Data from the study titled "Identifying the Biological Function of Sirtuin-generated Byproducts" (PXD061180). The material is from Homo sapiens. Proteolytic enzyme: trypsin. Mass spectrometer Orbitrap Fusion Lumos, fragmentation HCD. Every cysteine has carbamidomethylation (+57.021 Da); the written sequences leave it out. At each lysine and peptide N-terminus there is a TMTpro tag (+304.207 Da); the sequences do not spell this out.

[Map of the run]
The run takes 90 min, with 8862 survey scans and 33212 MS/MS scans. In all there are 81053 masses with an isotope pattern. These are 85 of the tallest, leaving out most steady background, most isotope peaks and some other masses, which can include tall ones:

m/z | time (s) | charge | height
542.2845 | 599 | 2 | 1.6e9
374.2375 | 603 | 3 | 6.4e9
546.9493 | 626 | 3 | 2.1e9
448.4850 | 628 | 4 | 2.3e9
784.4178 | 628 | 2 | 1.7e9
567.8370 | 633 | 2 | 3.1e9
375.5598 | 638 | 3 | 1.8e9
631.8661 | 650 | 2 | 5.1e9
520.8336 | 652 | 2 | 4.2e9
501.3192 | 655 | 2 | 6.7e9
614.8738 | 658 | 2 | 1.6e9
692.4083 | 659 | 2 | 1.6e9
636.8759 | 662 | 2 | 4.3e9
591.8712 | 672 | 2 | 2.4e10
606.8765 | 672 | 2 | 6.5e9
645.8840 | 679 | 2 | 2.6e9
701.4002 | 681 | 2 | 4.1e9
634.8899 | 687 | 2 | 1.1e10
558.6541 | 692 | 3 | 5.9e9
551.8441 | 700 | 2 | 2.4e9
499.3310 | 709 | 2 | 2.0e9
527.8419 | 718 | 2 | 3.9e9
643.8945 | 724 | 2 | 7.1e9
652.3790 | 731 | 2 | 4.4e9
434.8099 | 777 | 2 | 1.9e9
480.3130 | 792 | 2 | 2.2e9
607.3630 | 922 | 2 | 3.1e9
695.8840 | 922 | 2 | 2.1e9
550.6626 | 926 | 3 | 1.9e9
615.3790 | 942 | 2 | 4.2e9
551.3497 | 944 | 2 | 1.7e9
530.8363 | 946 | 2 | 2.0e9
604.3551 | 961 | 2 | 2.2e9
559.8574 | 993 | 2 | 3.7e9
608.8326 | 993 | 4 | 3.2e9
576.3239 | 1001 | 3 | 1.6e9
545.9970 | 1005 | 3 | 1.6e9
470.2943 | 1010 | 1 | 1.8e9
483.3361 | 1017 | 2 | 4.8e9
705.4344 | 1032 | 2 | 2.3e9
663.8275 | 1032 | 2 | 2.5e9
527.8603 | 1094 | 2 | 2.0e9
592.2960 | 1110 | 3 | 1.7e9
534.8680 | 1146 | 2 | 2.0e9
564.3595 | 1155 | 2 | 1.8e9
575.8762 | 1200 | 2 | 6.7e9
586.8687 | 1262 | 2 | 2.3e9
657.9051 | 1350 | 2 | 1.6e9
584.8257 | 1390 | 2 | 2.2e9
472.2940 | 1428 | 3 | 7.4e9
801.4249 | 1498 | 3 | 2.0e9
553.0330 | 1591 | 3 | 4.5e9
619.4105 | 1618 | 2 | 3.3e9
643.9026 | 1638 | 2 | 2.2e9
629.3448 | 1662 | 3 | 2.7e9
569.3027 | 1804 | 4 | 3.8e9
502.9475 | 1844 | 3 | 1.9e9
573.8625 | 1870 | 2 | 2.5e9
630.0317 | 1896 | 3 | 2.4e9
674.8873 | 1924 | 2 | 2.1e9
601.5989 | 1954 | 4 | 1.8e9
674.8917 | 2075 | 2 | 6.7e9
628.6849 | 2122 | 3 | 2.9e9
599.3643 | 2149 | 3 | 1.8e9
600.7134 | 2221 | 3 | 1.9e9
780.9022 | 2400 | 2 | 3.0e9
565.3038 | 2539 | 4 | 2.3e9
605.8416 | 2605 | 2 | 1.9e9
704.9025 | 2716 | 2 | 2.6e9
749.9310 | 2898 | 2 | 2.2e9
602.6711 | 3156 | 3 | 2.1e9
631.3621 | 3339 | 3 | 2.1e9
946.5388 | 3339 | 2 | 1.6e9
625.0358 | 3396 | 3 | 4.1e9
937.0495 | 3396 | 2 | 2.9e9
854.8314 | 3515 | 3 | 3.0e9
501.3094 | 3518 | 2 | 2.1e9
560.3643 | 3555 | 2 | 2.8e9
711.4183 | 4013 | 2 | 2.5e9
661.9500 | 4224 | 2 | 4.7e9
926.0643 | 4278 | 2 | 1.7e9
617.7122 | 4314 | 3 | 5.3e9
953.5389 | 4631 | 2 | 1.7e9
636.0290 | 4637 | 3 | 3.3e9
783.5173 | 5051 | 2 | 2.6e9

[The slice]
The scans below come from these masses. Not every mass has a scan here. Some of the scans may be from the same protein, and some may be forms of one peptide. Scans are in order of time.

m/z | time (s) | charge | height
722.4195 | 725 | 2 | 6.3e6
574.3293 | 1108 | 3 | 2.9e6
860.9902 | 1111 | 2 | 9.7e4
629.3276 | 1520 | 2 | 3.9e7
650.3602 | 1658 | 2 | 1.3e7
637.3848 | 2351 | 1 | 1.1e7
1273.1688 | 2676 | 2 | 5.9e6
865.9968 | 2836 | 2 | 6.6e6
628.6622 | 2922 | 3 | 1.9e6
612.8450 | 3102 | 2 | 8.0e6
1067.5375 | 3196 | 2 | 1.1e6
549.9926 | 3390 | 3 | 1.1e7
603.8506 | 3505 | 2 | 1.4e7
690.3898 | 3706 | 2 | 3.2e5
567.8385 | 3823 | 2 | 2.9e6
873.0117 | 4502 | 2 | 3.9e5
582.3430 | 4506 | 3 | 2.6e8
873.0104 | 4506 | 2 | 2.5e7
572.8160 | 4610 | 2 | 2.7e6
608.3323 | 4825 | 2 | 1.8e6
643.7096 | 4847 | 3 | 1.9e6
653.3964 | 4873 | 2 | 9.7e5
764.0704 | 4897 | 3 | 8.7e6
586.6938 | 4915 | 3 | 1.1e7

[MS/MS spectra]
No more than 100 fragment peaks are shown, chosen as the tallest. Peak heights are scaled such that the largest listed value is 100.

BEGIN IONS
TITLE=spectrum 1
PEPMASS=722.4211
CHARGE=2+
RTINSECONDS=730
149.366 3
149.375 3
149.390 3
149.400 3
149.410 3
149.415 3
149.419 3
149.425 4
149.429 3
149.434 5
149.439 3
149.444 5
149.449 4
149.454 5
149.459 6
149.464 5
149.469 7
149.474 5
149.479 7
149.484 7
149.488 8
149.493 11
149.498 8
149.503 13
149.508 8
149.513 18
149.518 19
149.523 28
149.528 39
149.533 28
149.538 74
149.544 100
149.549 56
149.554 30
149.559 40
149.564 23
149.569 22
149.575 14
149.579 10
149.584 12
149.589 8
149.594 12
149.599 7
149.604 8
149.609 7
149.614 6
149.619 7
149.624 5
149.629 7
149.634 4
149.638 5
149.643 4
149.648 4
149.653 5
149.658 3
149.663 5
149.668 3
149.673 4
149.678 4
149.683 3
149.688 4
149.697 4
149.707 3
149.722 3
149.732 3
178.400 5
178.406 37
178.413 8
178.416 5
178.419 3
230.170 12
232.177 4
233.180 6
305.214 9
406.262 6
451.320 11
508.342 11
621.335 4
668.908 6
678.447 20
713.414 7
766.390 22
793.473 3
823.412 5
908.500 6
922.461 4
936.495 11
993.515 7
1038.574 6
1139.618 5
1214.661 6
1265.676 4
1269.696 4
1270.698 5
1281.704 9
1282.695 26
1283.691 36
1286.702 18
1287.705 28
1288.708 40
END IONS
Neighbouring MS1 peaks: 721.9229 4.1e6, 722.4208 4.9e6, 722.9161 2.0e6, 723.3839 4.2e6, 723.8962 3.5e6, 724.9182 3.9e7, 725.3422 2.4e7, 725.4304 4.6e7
Assignment: TGSTDGIGK 65%
Fragment matches: 766.390 = b5; 678.447 = y4; 936.495 = b7; 451.320 = y1; 508.342 = y2; 305.214 = intact tag; 713.414 = p-H2O++; 993.515 = b8; 1038.574 = y8; 406.262 = b1; 908.500 = a7; 823.412 = b6; 793.473 = y5

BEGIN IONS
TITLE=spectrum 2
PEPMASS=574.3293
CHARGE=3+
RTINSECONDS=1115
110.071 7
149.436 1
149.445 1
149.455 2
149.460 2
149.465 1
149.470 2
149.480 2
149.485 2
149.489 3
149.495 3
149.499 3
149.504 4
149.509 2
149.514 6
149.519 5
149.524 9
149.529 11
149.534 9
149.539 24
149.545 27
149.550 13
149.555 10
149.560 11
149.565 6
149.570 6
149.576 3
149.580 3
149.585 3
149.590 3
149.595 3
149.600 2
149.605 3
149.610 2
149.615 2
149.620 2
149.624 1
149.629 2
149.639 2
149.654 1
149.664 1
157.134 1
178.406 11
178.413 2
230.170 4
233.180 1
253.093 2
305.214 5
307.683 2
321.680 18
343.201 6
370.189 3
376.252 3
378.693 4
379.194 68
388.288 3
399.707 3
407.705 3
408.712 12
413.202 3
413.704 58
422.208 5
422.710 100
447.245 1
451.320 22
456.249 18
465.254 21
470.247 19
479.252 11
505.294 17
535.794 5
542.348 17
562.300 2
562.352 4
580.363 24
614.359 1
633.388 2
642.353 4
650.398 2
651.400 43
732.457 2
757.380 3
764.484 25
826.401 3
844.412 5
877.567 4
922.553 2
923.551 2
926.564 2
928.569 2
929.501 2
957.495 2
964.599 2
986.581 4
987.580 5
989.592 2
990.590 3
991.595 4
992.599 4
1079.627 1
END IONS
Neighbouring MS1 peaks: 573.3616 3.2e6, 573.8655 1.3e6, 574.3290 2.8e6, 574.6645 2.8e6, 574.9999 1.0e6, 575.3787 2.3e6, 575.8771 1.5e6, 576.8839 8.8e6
Assignment: AEHDSILAEK 99%
Fragment matches: 422.710 = b5++; 379.194 = b4++; 413.704 = b5-H2O++; 651.400 = y3; 764.484 = y4; 580.363 = y2; 451.320 = y1; 470.247 = b6-H2O++; 321.680 = b3++; 505.294 = b2; 479.252 = b6++; 110.071 = H immonium; 535.794 = b7++; 305.214 = intact tag; 844.412 = b5; 562.352 = y2-H2O; 642.353 = b3; 877.567 = y5; 757.380 = b4; 376.252 = b1; 370.189 = b4-H2O++; 826.401 = b5-H2O; 964.599 = y6; 253.093 = internal HD; 957.495 = b6; 633.388 = y3-H2O; 929.501 = a6; 614.359 = a3; 1079.627 = y7

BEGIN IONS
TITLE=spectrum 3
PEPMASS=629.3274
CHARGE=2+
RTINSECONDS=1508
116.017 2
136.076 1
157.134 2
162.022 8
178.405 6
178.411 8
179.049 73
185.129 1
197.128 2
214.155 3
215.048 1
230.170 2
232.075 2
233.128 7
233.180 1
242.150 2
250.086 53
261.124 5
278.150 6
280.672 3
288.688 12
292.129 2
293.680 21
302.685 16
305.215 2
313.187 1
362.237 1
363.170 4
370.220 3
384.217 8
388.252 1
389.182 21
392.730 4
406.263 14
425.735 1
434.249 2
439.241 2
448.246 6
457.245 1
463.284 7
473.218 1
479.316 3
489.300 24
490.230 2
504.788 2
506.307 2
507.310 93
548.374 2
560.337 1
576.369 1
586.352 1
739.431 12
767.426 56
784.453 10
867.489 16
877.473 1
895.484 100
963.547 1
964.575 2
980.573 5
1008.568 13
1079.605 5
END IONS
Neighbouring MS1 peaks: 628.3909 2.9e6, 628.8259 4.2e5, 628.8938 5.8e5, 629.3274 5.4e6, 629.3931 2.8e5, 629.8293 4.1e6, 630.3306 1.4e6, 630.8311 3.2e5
Assignment: TTPYQIAC 99%
Fragment matches: 895.484 = b5; 507.310 = b2; 179.049 = y1; 767.426 = b4; 250.086 = y2; 489.300 = b2-H2O; 389.182 = internal PYQ; 867.489 = a5; 406.263 = b1; 1008.568 = b6; 739.431 = a4; 233.128 = internal PY-CO; 980.573 = a6; 261.124 = internal PY; 1079.605 = b7; 363.170 = y3; 214.155 = internal QI-CO; 479.316 = a2; 242.150 = internal QI; 305.215 = intact tag; 157.134 = internal IA-CO; 292.129 = internal YQ; 232.075 = y2-H2O; 490.230 = internal TPYQ; 473.218 = y4-H2O; 136.076 = Y immonium; 586.352 = b3-H2O; 185.129 = internal IA; 313.187 = internal QIA; 576.369 = a3; 877.473 = b5-H2O

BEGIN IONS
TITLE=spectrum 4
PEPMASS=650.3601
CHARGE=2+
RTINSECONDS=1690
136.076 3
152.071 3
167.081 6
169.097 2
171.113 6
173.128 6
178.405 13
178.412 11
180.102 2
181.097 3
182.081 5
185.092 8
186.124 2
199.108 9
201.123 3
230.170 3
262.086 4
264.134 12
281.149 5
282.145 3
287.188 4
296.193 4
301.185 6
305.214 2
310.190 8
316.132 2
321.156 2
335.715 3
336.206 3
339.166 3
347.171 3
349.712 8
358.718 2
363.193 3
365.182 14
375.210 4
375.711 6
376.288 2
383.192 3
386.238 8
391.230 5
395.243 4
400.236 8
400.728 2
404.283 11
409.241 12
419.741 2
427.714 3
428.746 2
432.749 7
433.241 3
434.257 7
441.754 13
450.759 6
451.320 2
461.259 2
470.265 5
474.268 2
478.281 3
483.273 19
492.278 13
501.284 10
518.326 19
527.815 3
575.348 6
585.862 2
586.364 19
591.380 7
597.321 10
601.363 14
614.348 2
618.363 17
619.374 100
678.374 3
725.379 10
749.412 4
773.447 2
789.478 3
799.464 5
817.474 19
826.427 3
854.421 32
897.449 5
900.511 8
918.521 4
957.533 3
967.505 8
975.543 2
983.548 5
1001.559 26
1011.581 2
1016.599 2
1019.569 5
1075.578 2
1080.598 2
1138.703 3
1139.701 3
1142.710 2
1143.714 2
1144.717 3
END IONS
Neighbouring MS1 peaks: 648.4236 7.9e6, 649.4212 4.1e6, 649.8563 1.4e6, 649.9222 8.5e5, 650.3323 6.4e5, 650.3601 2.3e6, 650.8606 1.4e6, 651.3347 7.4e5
Assignment: VNTPTTTVY 99%
Fragment matches: 619.374 = b3; 1001.559 = b7-H2O; 518.326 = b2; 817.474 = b5; 601.363 = b3-H2O; 404.283 = b1; 900.511 = b6-H2O; 591.380 = a3; 281.149 = y2; 799.464 = b5-H2O; 1019.569 = b7; 182.081 = y1; 918.521 = b6; 136.076 = Y immonium; 789.478 = a5; 305.214 = intact tag; 376.288 = a1

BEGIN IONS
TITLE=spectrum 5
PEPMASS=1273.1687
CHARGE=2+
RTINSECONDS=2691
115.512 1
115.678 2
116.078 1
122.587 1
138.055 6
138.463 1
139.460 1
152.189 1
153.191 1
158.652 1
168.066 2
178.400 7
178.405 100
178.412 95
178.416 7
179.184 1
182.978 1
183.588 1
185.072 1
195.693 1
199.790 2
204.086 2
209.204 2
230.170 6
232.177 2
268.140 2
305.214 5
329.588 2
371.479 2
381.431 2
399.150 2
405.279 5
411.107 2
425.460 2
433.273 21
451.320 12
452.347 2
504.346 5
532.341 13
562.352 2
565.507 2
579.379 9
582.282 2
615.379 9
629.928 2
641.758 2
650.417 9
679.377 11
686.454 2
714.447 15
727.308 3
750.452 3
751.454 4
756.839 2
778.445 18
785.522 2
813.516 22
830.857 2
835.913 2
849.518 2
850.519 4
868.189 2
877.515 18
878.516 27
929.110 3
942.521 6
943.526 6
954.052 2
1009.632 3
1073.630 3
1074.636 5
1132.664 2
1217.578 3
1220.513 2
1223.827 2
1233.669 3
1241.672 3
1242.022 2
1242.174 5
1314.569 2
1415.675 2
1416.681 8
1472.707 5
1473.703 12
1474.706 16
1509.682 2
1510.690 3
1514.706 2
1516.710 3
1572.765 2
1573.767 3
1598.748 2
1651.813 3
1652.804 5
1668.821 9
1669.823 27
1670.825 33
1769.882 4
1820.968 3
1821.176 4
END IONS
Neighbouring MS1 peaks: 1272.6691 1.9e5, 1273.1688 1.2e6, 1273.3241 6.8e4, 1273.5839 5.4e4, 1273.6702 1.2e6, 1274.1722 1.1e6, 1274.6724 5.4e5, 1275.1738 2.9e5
Assignment: QVM[+15.9949]VVPVGPTCDEYAQK 99%
Fragment matches: 813.516 = b5-CH4SO; 433.273 = b1; 877.515 = b5; 778.445 = b4; 714.447 = b4-CH4SO; 532.341 = b2; 451.320 = y1; 679.377 = b3; 1668.821 = y12; 579.379 = y2; 615.379 = b3-CH4SO; 650.417 = y3; 943.526 = y5 isotope; 942.521 = y5; 504.346 = a2; 1472.707 = y10; 305.214 = intact tag; 405.279 = a1; 1073.630 = b7; 750.452 = a4; 1009.632 = b7-CH4SO; 1217.578 = y7; 1415.675 = y9; 562.352 = y2-NH3; 849.518 = a5

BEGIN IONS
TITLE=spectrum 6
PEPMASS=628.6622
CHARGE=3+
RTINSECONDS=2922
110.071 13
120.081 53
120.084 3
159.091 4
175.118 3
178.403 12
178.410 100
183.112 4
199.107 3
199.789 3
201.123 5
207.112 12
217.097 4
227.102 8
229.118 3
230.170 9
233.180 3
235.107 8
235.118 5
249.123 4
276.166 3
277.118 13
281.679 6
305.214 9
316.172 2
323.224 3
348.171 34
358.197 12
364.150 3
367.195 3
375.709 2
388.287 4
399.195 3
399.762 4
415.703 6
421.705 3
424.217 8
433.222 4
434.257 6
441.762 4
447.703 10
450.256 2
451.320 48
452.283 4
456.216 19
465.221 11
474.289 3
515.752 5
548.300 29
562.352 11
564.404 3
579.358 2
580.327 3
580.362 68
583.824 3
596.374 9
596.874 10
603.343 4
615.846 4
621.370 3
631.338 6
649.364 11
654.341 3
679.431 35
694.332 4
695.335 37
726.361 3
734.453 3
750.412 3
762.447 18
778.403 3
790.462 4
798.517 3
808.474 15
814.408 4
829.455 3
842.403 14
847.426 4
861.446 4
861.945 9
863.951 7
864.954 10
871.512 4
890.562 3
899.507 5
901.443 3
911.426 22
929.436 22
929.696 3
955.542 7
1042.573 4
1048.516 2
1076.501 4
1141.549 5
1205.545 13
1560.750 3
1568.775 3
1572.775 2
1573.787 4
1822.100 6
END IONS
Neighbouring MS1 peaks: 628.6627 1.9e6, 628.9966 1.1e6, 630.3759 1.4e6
Assignment: ENM[+15.9949]FSFEVEK 99%
Fragment matches: 580.362 = y2; 120.081 = F immonium; 451.320 = y1; 695.335 = b3; 679.431 = y3; 548.300 = b2; 911.426 = b5-H2O; 929.436 = b5; 808.474 = y4; 842.403 = b4; 277.118 = internal FE; 1205.545 = b7; 207.112 = internal FS-CO; 562.352 = y2-H2O; 305.214 = intact tag; 235.107 = internal FS; 955.542 = y5; 434.257 = b1; 281.679 = y2-H2O++; 631.338 = b3-CH4SO; 1141.549 = b7-CH4SO; 201.123 = internal EV-CO; 1076.501 = b6; 814.408 = a4; 790.462 = y4-H2O; 1042.573 = y6; 217.097 = internal FS-H2O; 249.123 = internal FE-CO; 778.403 = b4-CH4SO; 364.150 = internal SFE; 901.443 = a5; 229.118 = internal EV; 1048.516 = a6

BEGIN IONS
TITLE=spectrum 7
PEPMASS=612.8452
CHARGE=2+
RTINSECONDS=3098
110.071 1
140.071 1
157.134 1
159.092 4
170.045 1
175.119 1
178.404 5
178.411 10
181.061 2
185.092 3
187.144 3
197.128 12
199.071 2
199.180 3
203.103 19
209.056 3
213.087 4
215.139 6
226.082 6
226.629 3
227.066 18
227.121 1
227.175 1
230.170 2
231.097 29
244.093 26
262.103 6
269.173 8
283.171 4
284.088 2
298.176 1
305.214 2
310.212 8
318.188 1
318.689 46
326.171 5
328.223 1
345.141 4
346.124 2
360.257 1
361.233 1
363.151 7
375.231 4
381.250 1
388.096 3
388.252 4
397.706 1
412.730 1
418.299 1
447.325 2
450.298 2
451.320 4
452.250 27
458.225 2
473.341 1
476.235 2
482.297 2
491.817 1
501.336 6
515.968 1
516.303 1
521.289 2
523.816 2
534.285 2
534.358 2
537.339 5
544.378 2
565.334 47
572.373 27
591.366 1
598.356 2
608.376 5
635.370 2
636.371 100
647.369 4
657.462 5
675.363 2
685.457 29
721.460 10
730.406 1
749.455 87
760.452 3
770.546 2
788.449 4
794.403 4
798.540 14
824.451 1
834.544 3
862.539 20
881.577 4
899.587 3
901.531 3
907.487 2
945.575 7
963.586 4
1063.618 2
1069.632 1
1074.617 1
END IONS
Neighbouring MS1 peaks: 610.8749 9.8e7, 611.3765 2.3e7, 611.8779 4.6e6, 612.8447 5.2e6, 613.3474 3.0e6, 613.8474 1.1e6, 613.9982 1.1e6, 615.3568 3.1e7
Assignment: M[+15.9949]IAILTEN 99%
Fragment matches: 636.371 = b3; 749.455 = b4; 565.334 = b2; 231.097 = internal TE; 685.457 = b4-CH4SO; 452.250 = b1; 572.373 = b3-CH4SO; 244.093 = y2-H2O; 862.539 = b5; 203.103 = internal TE-CO; 798.540 = b5-CH4SO; 197.128 = internal LT-H2O; 721.460 = a4; 310.212 = internal ILT-H2O; 363.151 = y3; 945.575 = b6-H2O; 501.336 = b2-CH4SO; 262.103 = y2; 215.139 = internal LT; 537.339 = a2; 608.376 = a3; 963.586 = b6; 345.141 = y3-H2O; 213.087 = internal TE-H2O; 899.587 = b6-CH4SO; 187.144 = internal LT-CO; 834.544 = a5; 199.180 = internal IL-CO; 305.214 = intact tag; 346.124 = y3-NH3; 458.225 = y4-H2O; 476.235 = y4; 227.175 = internal IL; 328.223 = internal ILT; 1074.617 = b7-H2O

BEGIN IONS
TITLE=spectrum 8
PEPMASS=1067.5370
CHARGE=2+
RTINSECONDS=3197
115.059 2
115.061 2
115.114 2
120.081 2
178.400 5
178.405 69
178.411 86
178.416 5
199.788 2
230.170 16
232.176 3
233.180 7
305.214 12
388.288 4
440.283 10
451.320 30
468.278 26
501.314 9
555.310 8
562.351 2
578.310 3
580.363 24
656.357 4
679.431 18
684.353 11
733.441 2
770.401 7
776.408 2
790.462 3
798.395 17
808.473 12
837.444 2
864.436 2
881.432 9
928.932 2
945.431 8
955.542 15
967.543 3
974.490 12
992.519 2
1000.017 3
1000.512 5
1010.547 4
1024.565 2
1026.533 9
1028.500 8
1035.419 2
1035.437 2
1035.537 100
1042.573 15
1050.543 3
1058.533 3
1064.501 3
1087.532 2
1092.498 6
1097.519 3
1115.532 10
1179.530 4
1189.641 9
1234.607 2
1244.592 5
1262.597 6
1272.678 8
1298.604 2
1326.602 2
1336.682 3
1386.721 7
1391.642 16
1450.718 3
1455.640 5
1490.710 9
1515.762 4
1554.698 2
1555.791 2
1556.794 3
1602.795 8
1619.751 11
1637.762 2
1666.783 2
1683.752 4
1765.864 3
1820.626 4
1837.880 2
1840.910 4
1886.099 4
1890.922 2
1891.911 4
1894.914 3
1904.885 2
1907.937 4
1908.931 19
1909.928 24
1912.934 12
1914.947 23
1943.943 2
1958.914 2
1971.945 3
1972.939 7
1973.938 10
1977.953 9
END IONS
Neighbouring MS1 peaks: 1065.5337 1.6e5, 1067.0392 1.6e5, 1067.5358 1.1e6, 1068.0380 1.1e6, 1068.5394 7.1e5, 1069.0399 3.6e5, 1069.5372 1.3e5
Relative to scan 6, the neutral mass is about 250.09 Da heavier. Shared peaks include scan 6's y1, y2, y3, y4, y5 and y6. Moved by the same mass: scan 6's b1 to 684.353 (b3 here), b2 to 798.395 (b4 here), b3 to 945.431 (b5 here), b4 to 1092.498 (b6 here), b5 to 1179.530 (b7 here).
Assignment: YSENM[+15.9949]FSFEVEK 99%
Fragment matches: 1035.537 = p-CH4SO++; 451.320 = y1; 468.278 = b1; 580.363 = y2; 679.431 = y3; 798.395 = b4; 1391.642 = b9-CH4SO; 1042.573 = y6; 955.542 = y5; 305.214 = intact tag; 808.473 = y4; 684.353 = b3; 1619.751 = b11-CH4SO; 440.283 = a1; 1115.532 = b7-CH4SO; 1189.641 = y7; 881.432 = b5-CH4SO; 1490.710 = b10-CH4SO; 1602.795 = y11-CH4SO; 555.310 = b2; 945.431 = b5; 1028.500 = b6-CH4SO; 1272.678 = y8-CH4SO; 1386.721 = y9-CH4SO; 770.401 = a4; 1262.597 = b8-CH4SO; 1092.498 = b6; 1455.640 = b9; 1179.530 = b7; 1515.762 = y10-CH4SO; 1683.752 = b11; 656.357 = a3; 1450.718 = y9; 1064.501 = a6; 1058.533 = p-H2O++; 1336.682 = y8; 790.462 = y4-H2O; 562.351 = y2-H2O; 1554.698 = b10; 1666.783 = y11; 1298.604 = a8; 1326.602 = b8; 120.081 = F immonium; 1024.565 = y6-H2O

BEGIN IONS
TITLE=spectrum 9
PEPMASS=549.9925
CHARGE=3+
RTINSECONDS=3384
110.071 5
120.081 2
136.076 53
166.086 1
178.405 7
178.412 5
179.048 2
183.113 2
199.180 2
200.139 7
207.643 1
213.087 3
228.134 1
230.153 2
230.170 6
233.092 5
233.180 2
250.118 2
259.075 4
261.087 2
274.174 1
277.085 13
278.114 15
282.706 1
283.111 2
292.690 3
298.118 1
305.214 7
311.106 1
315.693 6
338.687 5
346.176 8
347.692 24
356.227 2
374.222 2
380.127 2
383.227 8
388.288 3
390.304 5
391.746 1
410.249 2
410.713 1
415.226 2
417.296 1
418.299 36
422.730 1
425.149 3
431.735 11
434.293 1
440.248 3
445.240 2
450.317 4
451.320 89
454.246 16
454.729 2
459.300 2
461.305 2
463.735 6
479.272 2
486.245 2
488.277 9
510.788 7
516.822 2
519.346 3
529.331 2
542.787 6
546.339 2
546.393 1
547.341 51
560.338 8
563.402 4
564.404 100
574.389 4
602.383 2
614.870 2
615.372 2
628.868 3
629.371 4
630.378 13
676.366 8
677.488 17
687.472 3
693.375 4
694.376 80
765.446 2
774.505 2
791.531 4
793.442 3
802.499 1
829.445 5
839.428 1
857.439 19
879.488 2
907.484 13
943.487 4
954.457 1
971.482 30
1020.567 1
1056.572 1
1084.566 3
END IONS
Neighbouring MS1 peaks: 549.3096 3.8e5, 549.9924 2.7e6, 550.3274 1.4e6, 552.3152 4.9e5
Assignment: LEM[+15.9949]YNILK 99%
Fragment matches: 564.404 = y2; 451.320 = y1; 694.376 = b3; 136.076 = Y immonium; 547.341 = b2; 418.299 = b1; 971.482 = b5; 857.439 = b4; 677.488 = y3; 278.114 = internal YN; 277.085 = internal EM[+15.9949]; 630.378 = b3-CH4SO; 907.484 = b5-CH4SO; 676.366 = b3-H2O; 200.139 = internal NI-CO; 305.214 = intact tag; 829.445 = a4; 390.304 = a1; 791.531 = y4; 943.487 = a5; 259.075 = internal EM[+15.9949]-H2O; 793.442 = b4-CH4SO; 1084.566 = b6; 425.149 = internal M[+15.9949]YN; 519.346 = a2; 283.111 = internal M[+15.9949]Y-CO; 774.505 = y4-NH3; 529.331 = b2-H2O; 250.118 = internal YN-CO; 546.393 = y2-H2O; 434.293 = y1-NH3; 282.706 = y2++; 954.457 = b5-NH3; 311.106 = internal M[+15.9949]Y; 1020.567 = b6-CH4SO; 1056.572 = a6; 839.428 = b4-H2O; 228.134 = internal NI

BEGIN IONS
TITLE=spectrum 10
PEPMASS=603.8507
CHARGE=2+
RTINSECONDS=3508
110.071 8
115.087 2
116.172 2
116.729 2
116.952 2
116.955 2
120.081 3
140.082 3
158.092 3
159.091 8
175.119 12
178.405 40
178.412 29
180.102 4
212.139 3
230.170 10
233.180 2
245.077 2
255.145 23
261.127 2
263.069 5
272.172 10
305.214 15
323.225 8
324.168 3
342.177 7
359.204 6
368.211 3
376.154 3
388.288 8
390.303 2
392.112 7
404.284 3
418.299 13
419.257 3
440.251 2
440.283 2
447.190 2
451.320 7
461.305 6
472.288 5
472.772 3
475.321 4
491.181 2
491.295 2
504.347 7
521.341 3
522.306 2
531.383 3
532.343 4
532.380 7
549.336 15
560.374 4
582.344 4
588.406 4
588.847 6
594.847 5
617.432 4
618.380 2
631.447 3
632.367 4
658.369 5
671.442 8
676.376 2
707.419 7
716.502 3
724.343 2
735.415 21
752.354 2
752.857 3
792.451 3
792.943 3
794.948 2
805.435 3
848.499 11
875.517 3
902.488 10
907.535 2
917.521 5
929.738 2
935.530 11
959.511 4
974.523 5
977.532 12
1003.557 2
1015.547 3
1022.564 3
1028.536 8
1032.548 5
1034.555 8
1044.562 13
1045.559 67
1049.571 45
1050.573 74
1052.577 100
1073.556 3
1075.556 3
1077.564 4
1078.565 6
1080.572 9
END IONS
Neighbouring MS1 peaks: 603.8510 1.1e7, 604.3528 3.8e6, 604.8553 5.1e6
Assignment: PFWLSPR 99%
Fragment matches: 255.145 = y2-NH3; 735.415 = b3; 549.336 = b2; 305.214 = intact tag; 175.119 = y1; 848.499 = b4; 935.530 = b5; 272.172 = y2; 159.091 = W immonium; 707.419 = a3; 342.177 = y3-NH3; 359.204 = y3; 594.847 = p-H2O++; 917.521 = b5-H2O; 658.369 = y5; 472.288 = y4; 521.341 = a2; 805.435 = y6; 158.092 = y1-NH3; 120.081 = F immonium; 907.535 = a5

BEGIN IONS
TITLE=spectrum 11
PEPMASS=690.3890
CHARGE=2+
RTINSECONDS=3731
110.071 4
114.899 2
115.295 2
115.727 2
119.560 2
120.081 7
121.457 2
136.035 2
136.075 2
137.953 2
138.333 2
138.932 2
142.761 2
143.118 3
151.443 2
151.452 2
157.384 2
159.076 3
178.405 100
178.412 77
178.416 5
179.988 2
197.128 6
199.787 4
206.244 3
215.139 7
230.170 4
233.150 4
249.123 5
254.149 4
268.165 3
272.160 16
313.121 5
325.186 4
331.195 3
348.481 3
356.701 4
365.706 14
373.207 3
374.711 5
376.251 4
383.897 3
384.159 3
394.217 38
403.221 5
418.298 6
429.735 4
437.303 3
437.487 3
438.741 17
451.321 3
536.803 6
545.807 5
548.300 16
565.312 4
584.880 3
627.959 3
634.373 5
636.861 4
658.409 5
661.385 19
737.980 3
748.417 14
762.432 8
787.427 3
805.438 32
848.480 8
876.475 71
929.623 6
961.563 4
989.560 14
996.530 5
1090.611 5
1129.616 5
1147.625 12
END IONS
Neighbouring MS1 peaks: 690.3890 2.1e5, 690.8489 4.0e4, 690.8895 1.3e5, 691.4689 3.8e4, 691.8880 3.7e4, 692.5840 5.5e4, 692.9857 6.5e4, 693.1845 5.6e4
Assignment: NELSGALTGLT 99%
Fragment matches: 876.475 = b6; 805.438 = b5; 661.385 = b3; 272.160 = y3-H2O; 548.300 = b2; 748.417 = b4; 989.560 = b7; 1147.625 = b9; 848.480 = a6; 215.139 = y2-H2O; 1129.616 = b9-H2O; 1090.611 = b8; 233.150 = y2; 961.563 = a7; 373.207 = y4-H2O; 787.427 = b5-H2O

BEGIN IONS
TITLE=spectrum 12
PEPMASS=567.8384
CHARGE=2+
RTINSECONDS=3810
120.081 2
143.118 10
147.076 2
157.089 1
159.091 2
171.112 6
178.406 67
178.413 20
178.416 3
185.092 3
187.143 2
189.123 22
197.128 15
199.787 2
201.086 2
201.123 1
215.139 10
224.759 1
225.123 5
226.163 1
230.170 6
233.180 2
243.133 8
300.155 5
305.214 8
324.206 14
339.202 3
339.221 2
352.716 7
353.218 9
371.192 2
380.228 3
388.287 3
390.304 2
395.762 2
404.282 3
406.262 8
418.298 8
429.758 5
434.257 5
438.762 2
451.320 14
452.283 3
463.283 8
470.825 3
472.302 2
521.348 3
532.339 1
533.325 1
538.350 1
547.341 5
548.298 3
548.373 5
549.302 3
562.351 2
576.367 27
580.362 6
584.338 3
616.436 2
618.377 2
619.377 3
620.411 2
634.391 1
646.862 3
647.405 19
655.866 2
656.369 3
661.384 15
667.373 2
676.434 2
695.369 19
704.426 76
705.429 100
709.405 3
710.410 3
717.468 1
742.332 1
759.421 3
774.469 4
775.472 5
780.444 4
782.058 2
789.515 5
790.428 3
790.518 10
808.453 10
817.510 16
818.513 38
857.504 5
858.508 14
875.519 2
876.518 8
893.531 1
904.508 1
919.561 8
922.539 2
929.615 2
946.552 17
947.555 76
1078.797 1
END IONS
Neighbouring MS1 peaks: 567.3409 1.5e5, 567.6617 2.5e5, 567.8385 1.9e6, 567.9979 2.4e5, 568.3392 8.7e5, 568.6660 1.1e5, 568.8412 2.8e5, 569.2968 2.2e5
Assignment: TGLAGLEIG 99%
Fragment matches: 704.426 = b5; 576.367 = b3; 189.123 = y2; 647.405 = b4; 946.552 = b7; 817.510 = b6; 406.262 = b1; 305.214 = intact tag; 463.283 = b2; 171.112 = y2-H2O; 548.373 = a3; 789.515 = a6; 300.155 = y3-H2O; 371.192 = internal AGLE; 676.434 = a5

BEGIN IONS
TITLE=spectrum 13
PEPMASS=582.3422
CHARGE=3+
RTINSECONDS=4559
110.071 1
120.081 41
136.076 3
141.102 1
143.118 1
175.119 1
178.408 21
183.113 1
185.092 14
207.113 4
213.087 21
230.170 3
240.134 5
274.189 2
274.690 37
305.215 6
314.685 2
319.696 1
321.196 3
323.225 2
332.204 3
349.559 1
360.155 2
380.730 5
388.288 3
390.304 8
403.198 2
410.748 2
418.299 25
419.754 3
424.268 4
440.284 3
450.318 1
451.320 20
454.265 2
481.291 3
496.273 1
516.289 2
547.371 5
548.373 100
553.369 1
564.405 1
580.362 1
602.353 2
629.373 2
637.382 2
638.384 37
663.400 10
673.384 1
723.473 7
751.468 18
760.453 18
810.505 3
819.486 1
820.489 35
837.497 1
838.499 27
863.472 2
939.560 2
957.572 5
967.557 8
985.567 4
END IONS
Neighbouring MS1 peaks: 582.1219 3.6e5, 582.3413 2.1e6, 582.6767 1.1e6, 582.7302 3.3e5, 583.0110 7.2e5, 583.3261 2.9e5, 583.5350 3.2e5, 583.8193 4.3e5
Assignment: IYGISFPDPK 99%
Fragment matches: 548.373 = y2; 120.081 = F immonium; 274.690 = y2++; 638.384 = b3; 820.489 = b5-H2O; 838.499 = b5; 418.299 = b1; 213.087 = internal PD; 451.320 = y1; 751.468 = b4; 760.453 = y4; 185.092 = internal PD-CO; 663.400 = y3; 967.557 = b6-H2O; 390.304 = a1; 723.473 = a4; 305.215 = intact tag; 380.730 = y4++; 957.572 = a6; 985.567 = b6; 136.076 = Y immonium; 332.204 = y3++; 810.505 = a5; 454.265 = y5++; 360.155 = internal FPD; 553.369 = a2

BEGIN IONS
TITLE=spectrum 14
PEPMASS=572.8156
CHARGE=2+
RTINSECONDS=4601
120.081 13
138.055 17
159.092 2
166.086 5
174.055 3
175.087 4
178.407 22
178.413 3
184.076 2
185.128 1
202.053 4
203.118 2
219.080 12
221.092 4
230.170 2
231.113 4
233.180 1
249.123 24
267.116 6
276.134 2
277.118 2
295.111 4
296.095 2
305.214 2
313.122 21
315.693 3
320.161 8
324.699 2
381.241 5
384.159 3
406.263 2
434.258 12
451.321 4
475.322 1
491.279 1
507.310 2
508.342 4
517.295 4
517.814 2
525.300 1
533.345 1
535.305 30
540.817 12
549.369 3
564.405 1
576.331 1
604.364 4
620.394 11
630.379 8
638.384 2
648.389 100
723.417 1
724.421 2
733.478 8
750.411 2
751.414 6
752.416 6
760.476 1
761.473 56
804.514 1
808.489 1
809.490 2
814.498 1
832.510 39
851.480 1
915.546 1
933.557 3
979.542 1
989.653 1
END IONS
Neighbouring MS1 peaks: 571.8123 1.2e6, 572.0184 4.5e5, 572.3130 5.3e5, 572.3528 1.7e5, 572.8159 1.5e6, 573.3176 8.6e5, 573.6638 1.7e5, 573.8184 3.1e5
Assignment: ETLLAM[+15.9949]F 99%
Fragment matches: 648.389 = b3; 761.473 = b4; 832.510 = b5; 535.305 = b2; 249.123 = y2-CH4SO; 313.122 = y2; 120.081 = F immonium; 540.817 = p-CH4SO++; 434.258 = b1; 219.080 = internal AM[+15.9949]; 620.394 = a3; 630.379 = b3-H2O; 733.478 = a4; 320.161 = y3-CH4SO; 166.086 = y1; 517.295 = b2-H2O; 295.111 = y2-H2O; 384.159 = y3; 305.214 = intact tag; 507.310 = a2; 406.263 = a1; 804.514 = a5; 979.542 = b6; 915.546 = b6-CH4SO; 185.128 = internal LA; 814.498 = b5-H2O

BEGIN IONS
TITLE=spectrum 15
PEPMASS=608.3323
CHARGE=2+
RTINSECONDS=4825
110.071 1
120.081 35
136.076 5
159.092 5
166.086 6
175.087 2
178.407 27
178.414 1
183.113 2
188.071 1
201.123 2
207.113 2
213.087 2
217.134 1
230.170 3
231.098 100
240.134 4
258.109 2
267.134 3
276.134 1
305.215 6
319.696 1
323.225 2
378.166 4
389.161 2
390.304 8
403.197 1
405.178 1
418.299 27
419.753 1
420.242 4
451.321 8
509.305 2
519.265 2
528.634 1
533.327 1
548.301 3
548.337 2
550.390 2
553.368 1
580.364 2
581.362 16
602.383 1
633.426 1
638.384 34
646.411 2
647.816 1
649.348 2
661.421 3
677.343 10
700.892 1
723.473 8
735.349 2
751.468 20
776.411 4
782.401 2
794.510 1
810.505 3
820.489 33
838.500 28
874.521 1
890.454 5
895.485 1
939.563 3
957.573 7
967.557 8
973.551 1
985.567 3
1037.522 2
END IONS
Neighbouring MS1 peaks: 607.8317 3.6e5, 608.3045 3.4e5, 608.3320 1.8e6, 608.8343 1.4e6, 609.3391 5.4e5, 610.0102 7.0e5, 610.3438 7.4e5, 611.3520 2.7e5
Compared with scan 13, this peptide measures about 529.35 Da lighter. The peaks in common include scan 13's b1, b3, b4, b5 and b6. Shifted by that mass: that scan's y4 to 231.098 (y2 here).
Assignment: IYGISFPD 99%
Fragment matches: 231.098 = y2; 120.081 = F immonium; 638.384 = b3; 820.489 = b5-H2O; 838.500 = b5; 418.299 = b1; 751.468 = b4; 581.362 = b2; 723.473 = a4; 390.304 = a1; 967.557 = b6-H2O; 957.573 = a6; 305.215 = intact tag; 136.076 = Y immonium; 378.166 = y3; 810.505 = a5; 985.567 = b6; 213.087 = y2-H2O; 201.123 = internal IS; 183.113 = internal IS-H2O; 553.368 = a2

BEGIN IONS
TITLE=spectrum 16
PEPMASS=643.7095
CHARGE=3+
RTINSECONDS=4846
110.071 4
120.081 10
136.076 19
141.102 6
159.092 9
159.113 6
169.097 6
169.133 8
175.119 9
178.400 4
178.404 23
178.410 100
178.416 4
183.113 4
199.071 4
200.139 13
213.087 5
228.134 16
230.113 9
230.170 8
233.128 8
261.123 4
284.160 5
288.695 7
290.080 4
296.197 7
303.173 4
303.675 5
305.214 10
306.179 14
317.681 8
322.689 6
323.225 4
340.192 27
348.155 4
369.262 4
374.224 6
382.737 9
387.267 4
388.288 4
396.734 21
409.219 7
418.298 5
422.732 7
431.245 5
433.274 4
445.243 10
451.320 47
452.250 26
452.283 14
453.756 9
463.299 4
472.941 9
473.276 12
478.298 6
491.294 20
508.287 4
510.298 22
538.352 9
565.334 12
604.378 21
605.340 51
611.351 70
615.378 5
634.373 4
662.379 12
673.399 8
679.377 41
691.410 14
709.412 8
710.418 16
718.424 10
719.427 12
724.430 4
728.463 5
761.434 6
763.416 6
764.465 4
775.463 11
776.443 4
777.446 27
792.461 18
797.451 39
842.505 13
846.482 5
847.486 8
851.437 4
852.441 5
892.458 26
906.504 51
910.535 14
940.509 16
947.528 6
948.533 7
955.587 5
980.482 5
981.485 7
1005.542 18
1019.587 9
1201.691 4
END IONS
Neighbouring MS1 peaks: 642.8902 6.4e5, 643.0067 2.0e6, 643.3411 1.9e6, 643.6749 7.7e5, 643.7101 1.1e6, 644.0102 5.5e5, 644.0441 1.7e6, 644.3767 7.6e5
Assignment: M[+15.9949]ININILSVCK 99%
Fragment matches: 611.351 = y2; 906.504 = b5; 451.320 = y1; 679.377 = b3; 797.451 = y4; 452.250 = b1; 792.461 = b4; 710.418 = y3; 306.179 = y2++; 910.535 = y5; 842.505 = b5-CH4SO; 565.334 = b2; 305.214 = intact tag; 1019.587 = b6; 615.378 = b3-CH4SO; 955.587 = b6-CH4SO; 728.463 = b4-CH4SO; 1201.691 = b8-H2O; 764.465 = a4

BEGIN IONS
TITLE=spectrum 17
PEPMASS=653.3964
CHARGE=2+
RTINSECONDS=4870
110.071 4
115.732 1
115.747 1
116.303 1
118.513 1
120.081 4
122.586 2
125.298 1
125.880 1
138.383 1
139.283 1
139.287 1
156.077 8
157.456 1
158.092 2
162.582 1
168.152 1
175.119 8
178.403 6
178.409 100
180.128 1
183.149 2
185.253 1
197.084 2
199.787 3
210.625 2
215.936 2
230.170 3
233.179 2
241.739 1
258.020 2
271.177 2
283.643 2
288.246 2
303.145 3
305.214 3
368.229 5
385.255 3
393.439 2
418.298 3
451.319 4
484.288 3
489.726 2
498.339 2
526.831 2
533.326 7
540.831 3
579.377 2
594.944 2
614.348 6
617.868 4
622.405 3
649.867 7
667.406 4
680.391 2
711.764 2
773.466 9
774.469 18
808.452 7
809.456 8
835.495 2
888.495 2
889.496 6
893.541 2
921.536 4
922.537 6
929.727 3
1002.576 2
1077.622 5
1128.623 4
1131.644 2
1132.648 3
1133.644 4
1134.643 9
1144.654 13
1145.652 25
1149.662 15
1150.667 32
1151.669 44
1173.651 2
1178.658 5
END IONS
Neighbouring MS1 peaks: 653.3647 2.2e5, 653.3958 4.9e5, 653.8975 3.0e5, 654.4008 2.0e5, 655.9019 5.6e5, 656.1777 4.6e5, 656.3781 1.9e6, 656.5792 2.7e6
Assignment: LDFQLPIR 65%
Fragment matches: 773.466 = y6; 175.119 = y1; 808.452 = b4; 533.326 = b2; 368.229 = y3-NH3; 120.081 = F immonium; 921.536 = b5; 418.298 = b1; 385.255 = y3; 305.214 = intact tag; 498.339 = y4; 893.541 = a5; 680.391 = b3; 888.495 = y7; 271.177 = y2-NH3; 158.092 = y1-NH3

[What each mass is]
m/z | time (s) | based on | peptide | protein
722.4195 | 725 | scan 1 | TGSTDGIGK (uncertain) | HSD17B12, if the peptide is right
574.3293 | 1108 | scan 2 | AEHDSILAEK | TARS1
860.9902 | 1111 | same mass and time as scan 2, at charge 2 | AEHDSILAEK | TARS1
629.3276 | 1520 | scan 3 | TTPYQIAC | TARS1
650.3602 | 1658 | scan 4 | VNTPTTTVY | TARS1
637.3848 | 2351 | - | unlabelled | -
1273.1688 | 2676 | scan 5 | QVM[+15.9949]VVPVGPTCDEYAQK | TARS1
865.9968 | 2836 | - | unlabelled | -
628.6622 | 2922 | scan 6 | ENM[+15.9949]FSFEVEK | TARS1
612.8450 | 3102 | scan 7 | M[+15.9949]IAILTEN | TARS1
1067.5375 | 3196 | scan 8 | YSENM[+15.9949]FSFEVEK | TARS1
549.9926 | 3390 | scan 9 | LEM[+15.9949]YNILK | TARS1
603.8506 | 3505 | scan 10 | PFWLSPR | TARS1 (or a close relative)
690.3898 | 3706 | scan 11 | NELSGALTGLT | TARS1
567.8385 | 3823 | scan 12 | TGLAGLEIG | HSD17B12
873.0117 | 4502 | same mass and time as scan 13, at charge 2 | IYGISFPDPK | TARS1
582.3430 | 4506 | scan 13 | IYGISFPDPK | TARS1
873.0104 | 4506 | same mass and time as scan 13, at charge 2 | IYGISFPDPK | TARS1
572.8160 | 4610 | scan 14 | ETLLAM[+15.9949]F | TARS1
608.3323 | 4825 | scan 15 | IYGISFPD | TARS1 (or a close relative)
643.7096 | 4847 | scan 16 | M[+15.9949]ININILSVCK | HSD17B12
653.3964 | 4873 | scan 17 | LDFQLPIR (uncertain) | TARS1 (or a close relative), if the peptide is right
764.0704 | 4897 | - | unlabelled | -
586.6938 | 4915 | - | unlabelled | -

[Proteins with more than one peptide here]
- Scans 2, 3, 4, 5, 6, 7, 8, 9, 10, 11, 13, 14 and 15: 13 peptides of Threonine--tRNA ligase 1, cytoplasmic (TARS1, P26639). These scans cover residues 58-75, 100-107, 224-230, 244-252, 297-306, 392-403, 443-453, 600-607 and 613-636 of its 723 residues. 2 of the peptides could also come from a close relative. Scan 17 may belong here too.
- Scans 12 and 16: 2 peptides of Very-long-chain 3-oxoacyl-CoA reductase (HSD17B12, Q53GQ0). These scans cover residues 120-128 and 157-167 of its 312 residues. Scan 1 may belong here too.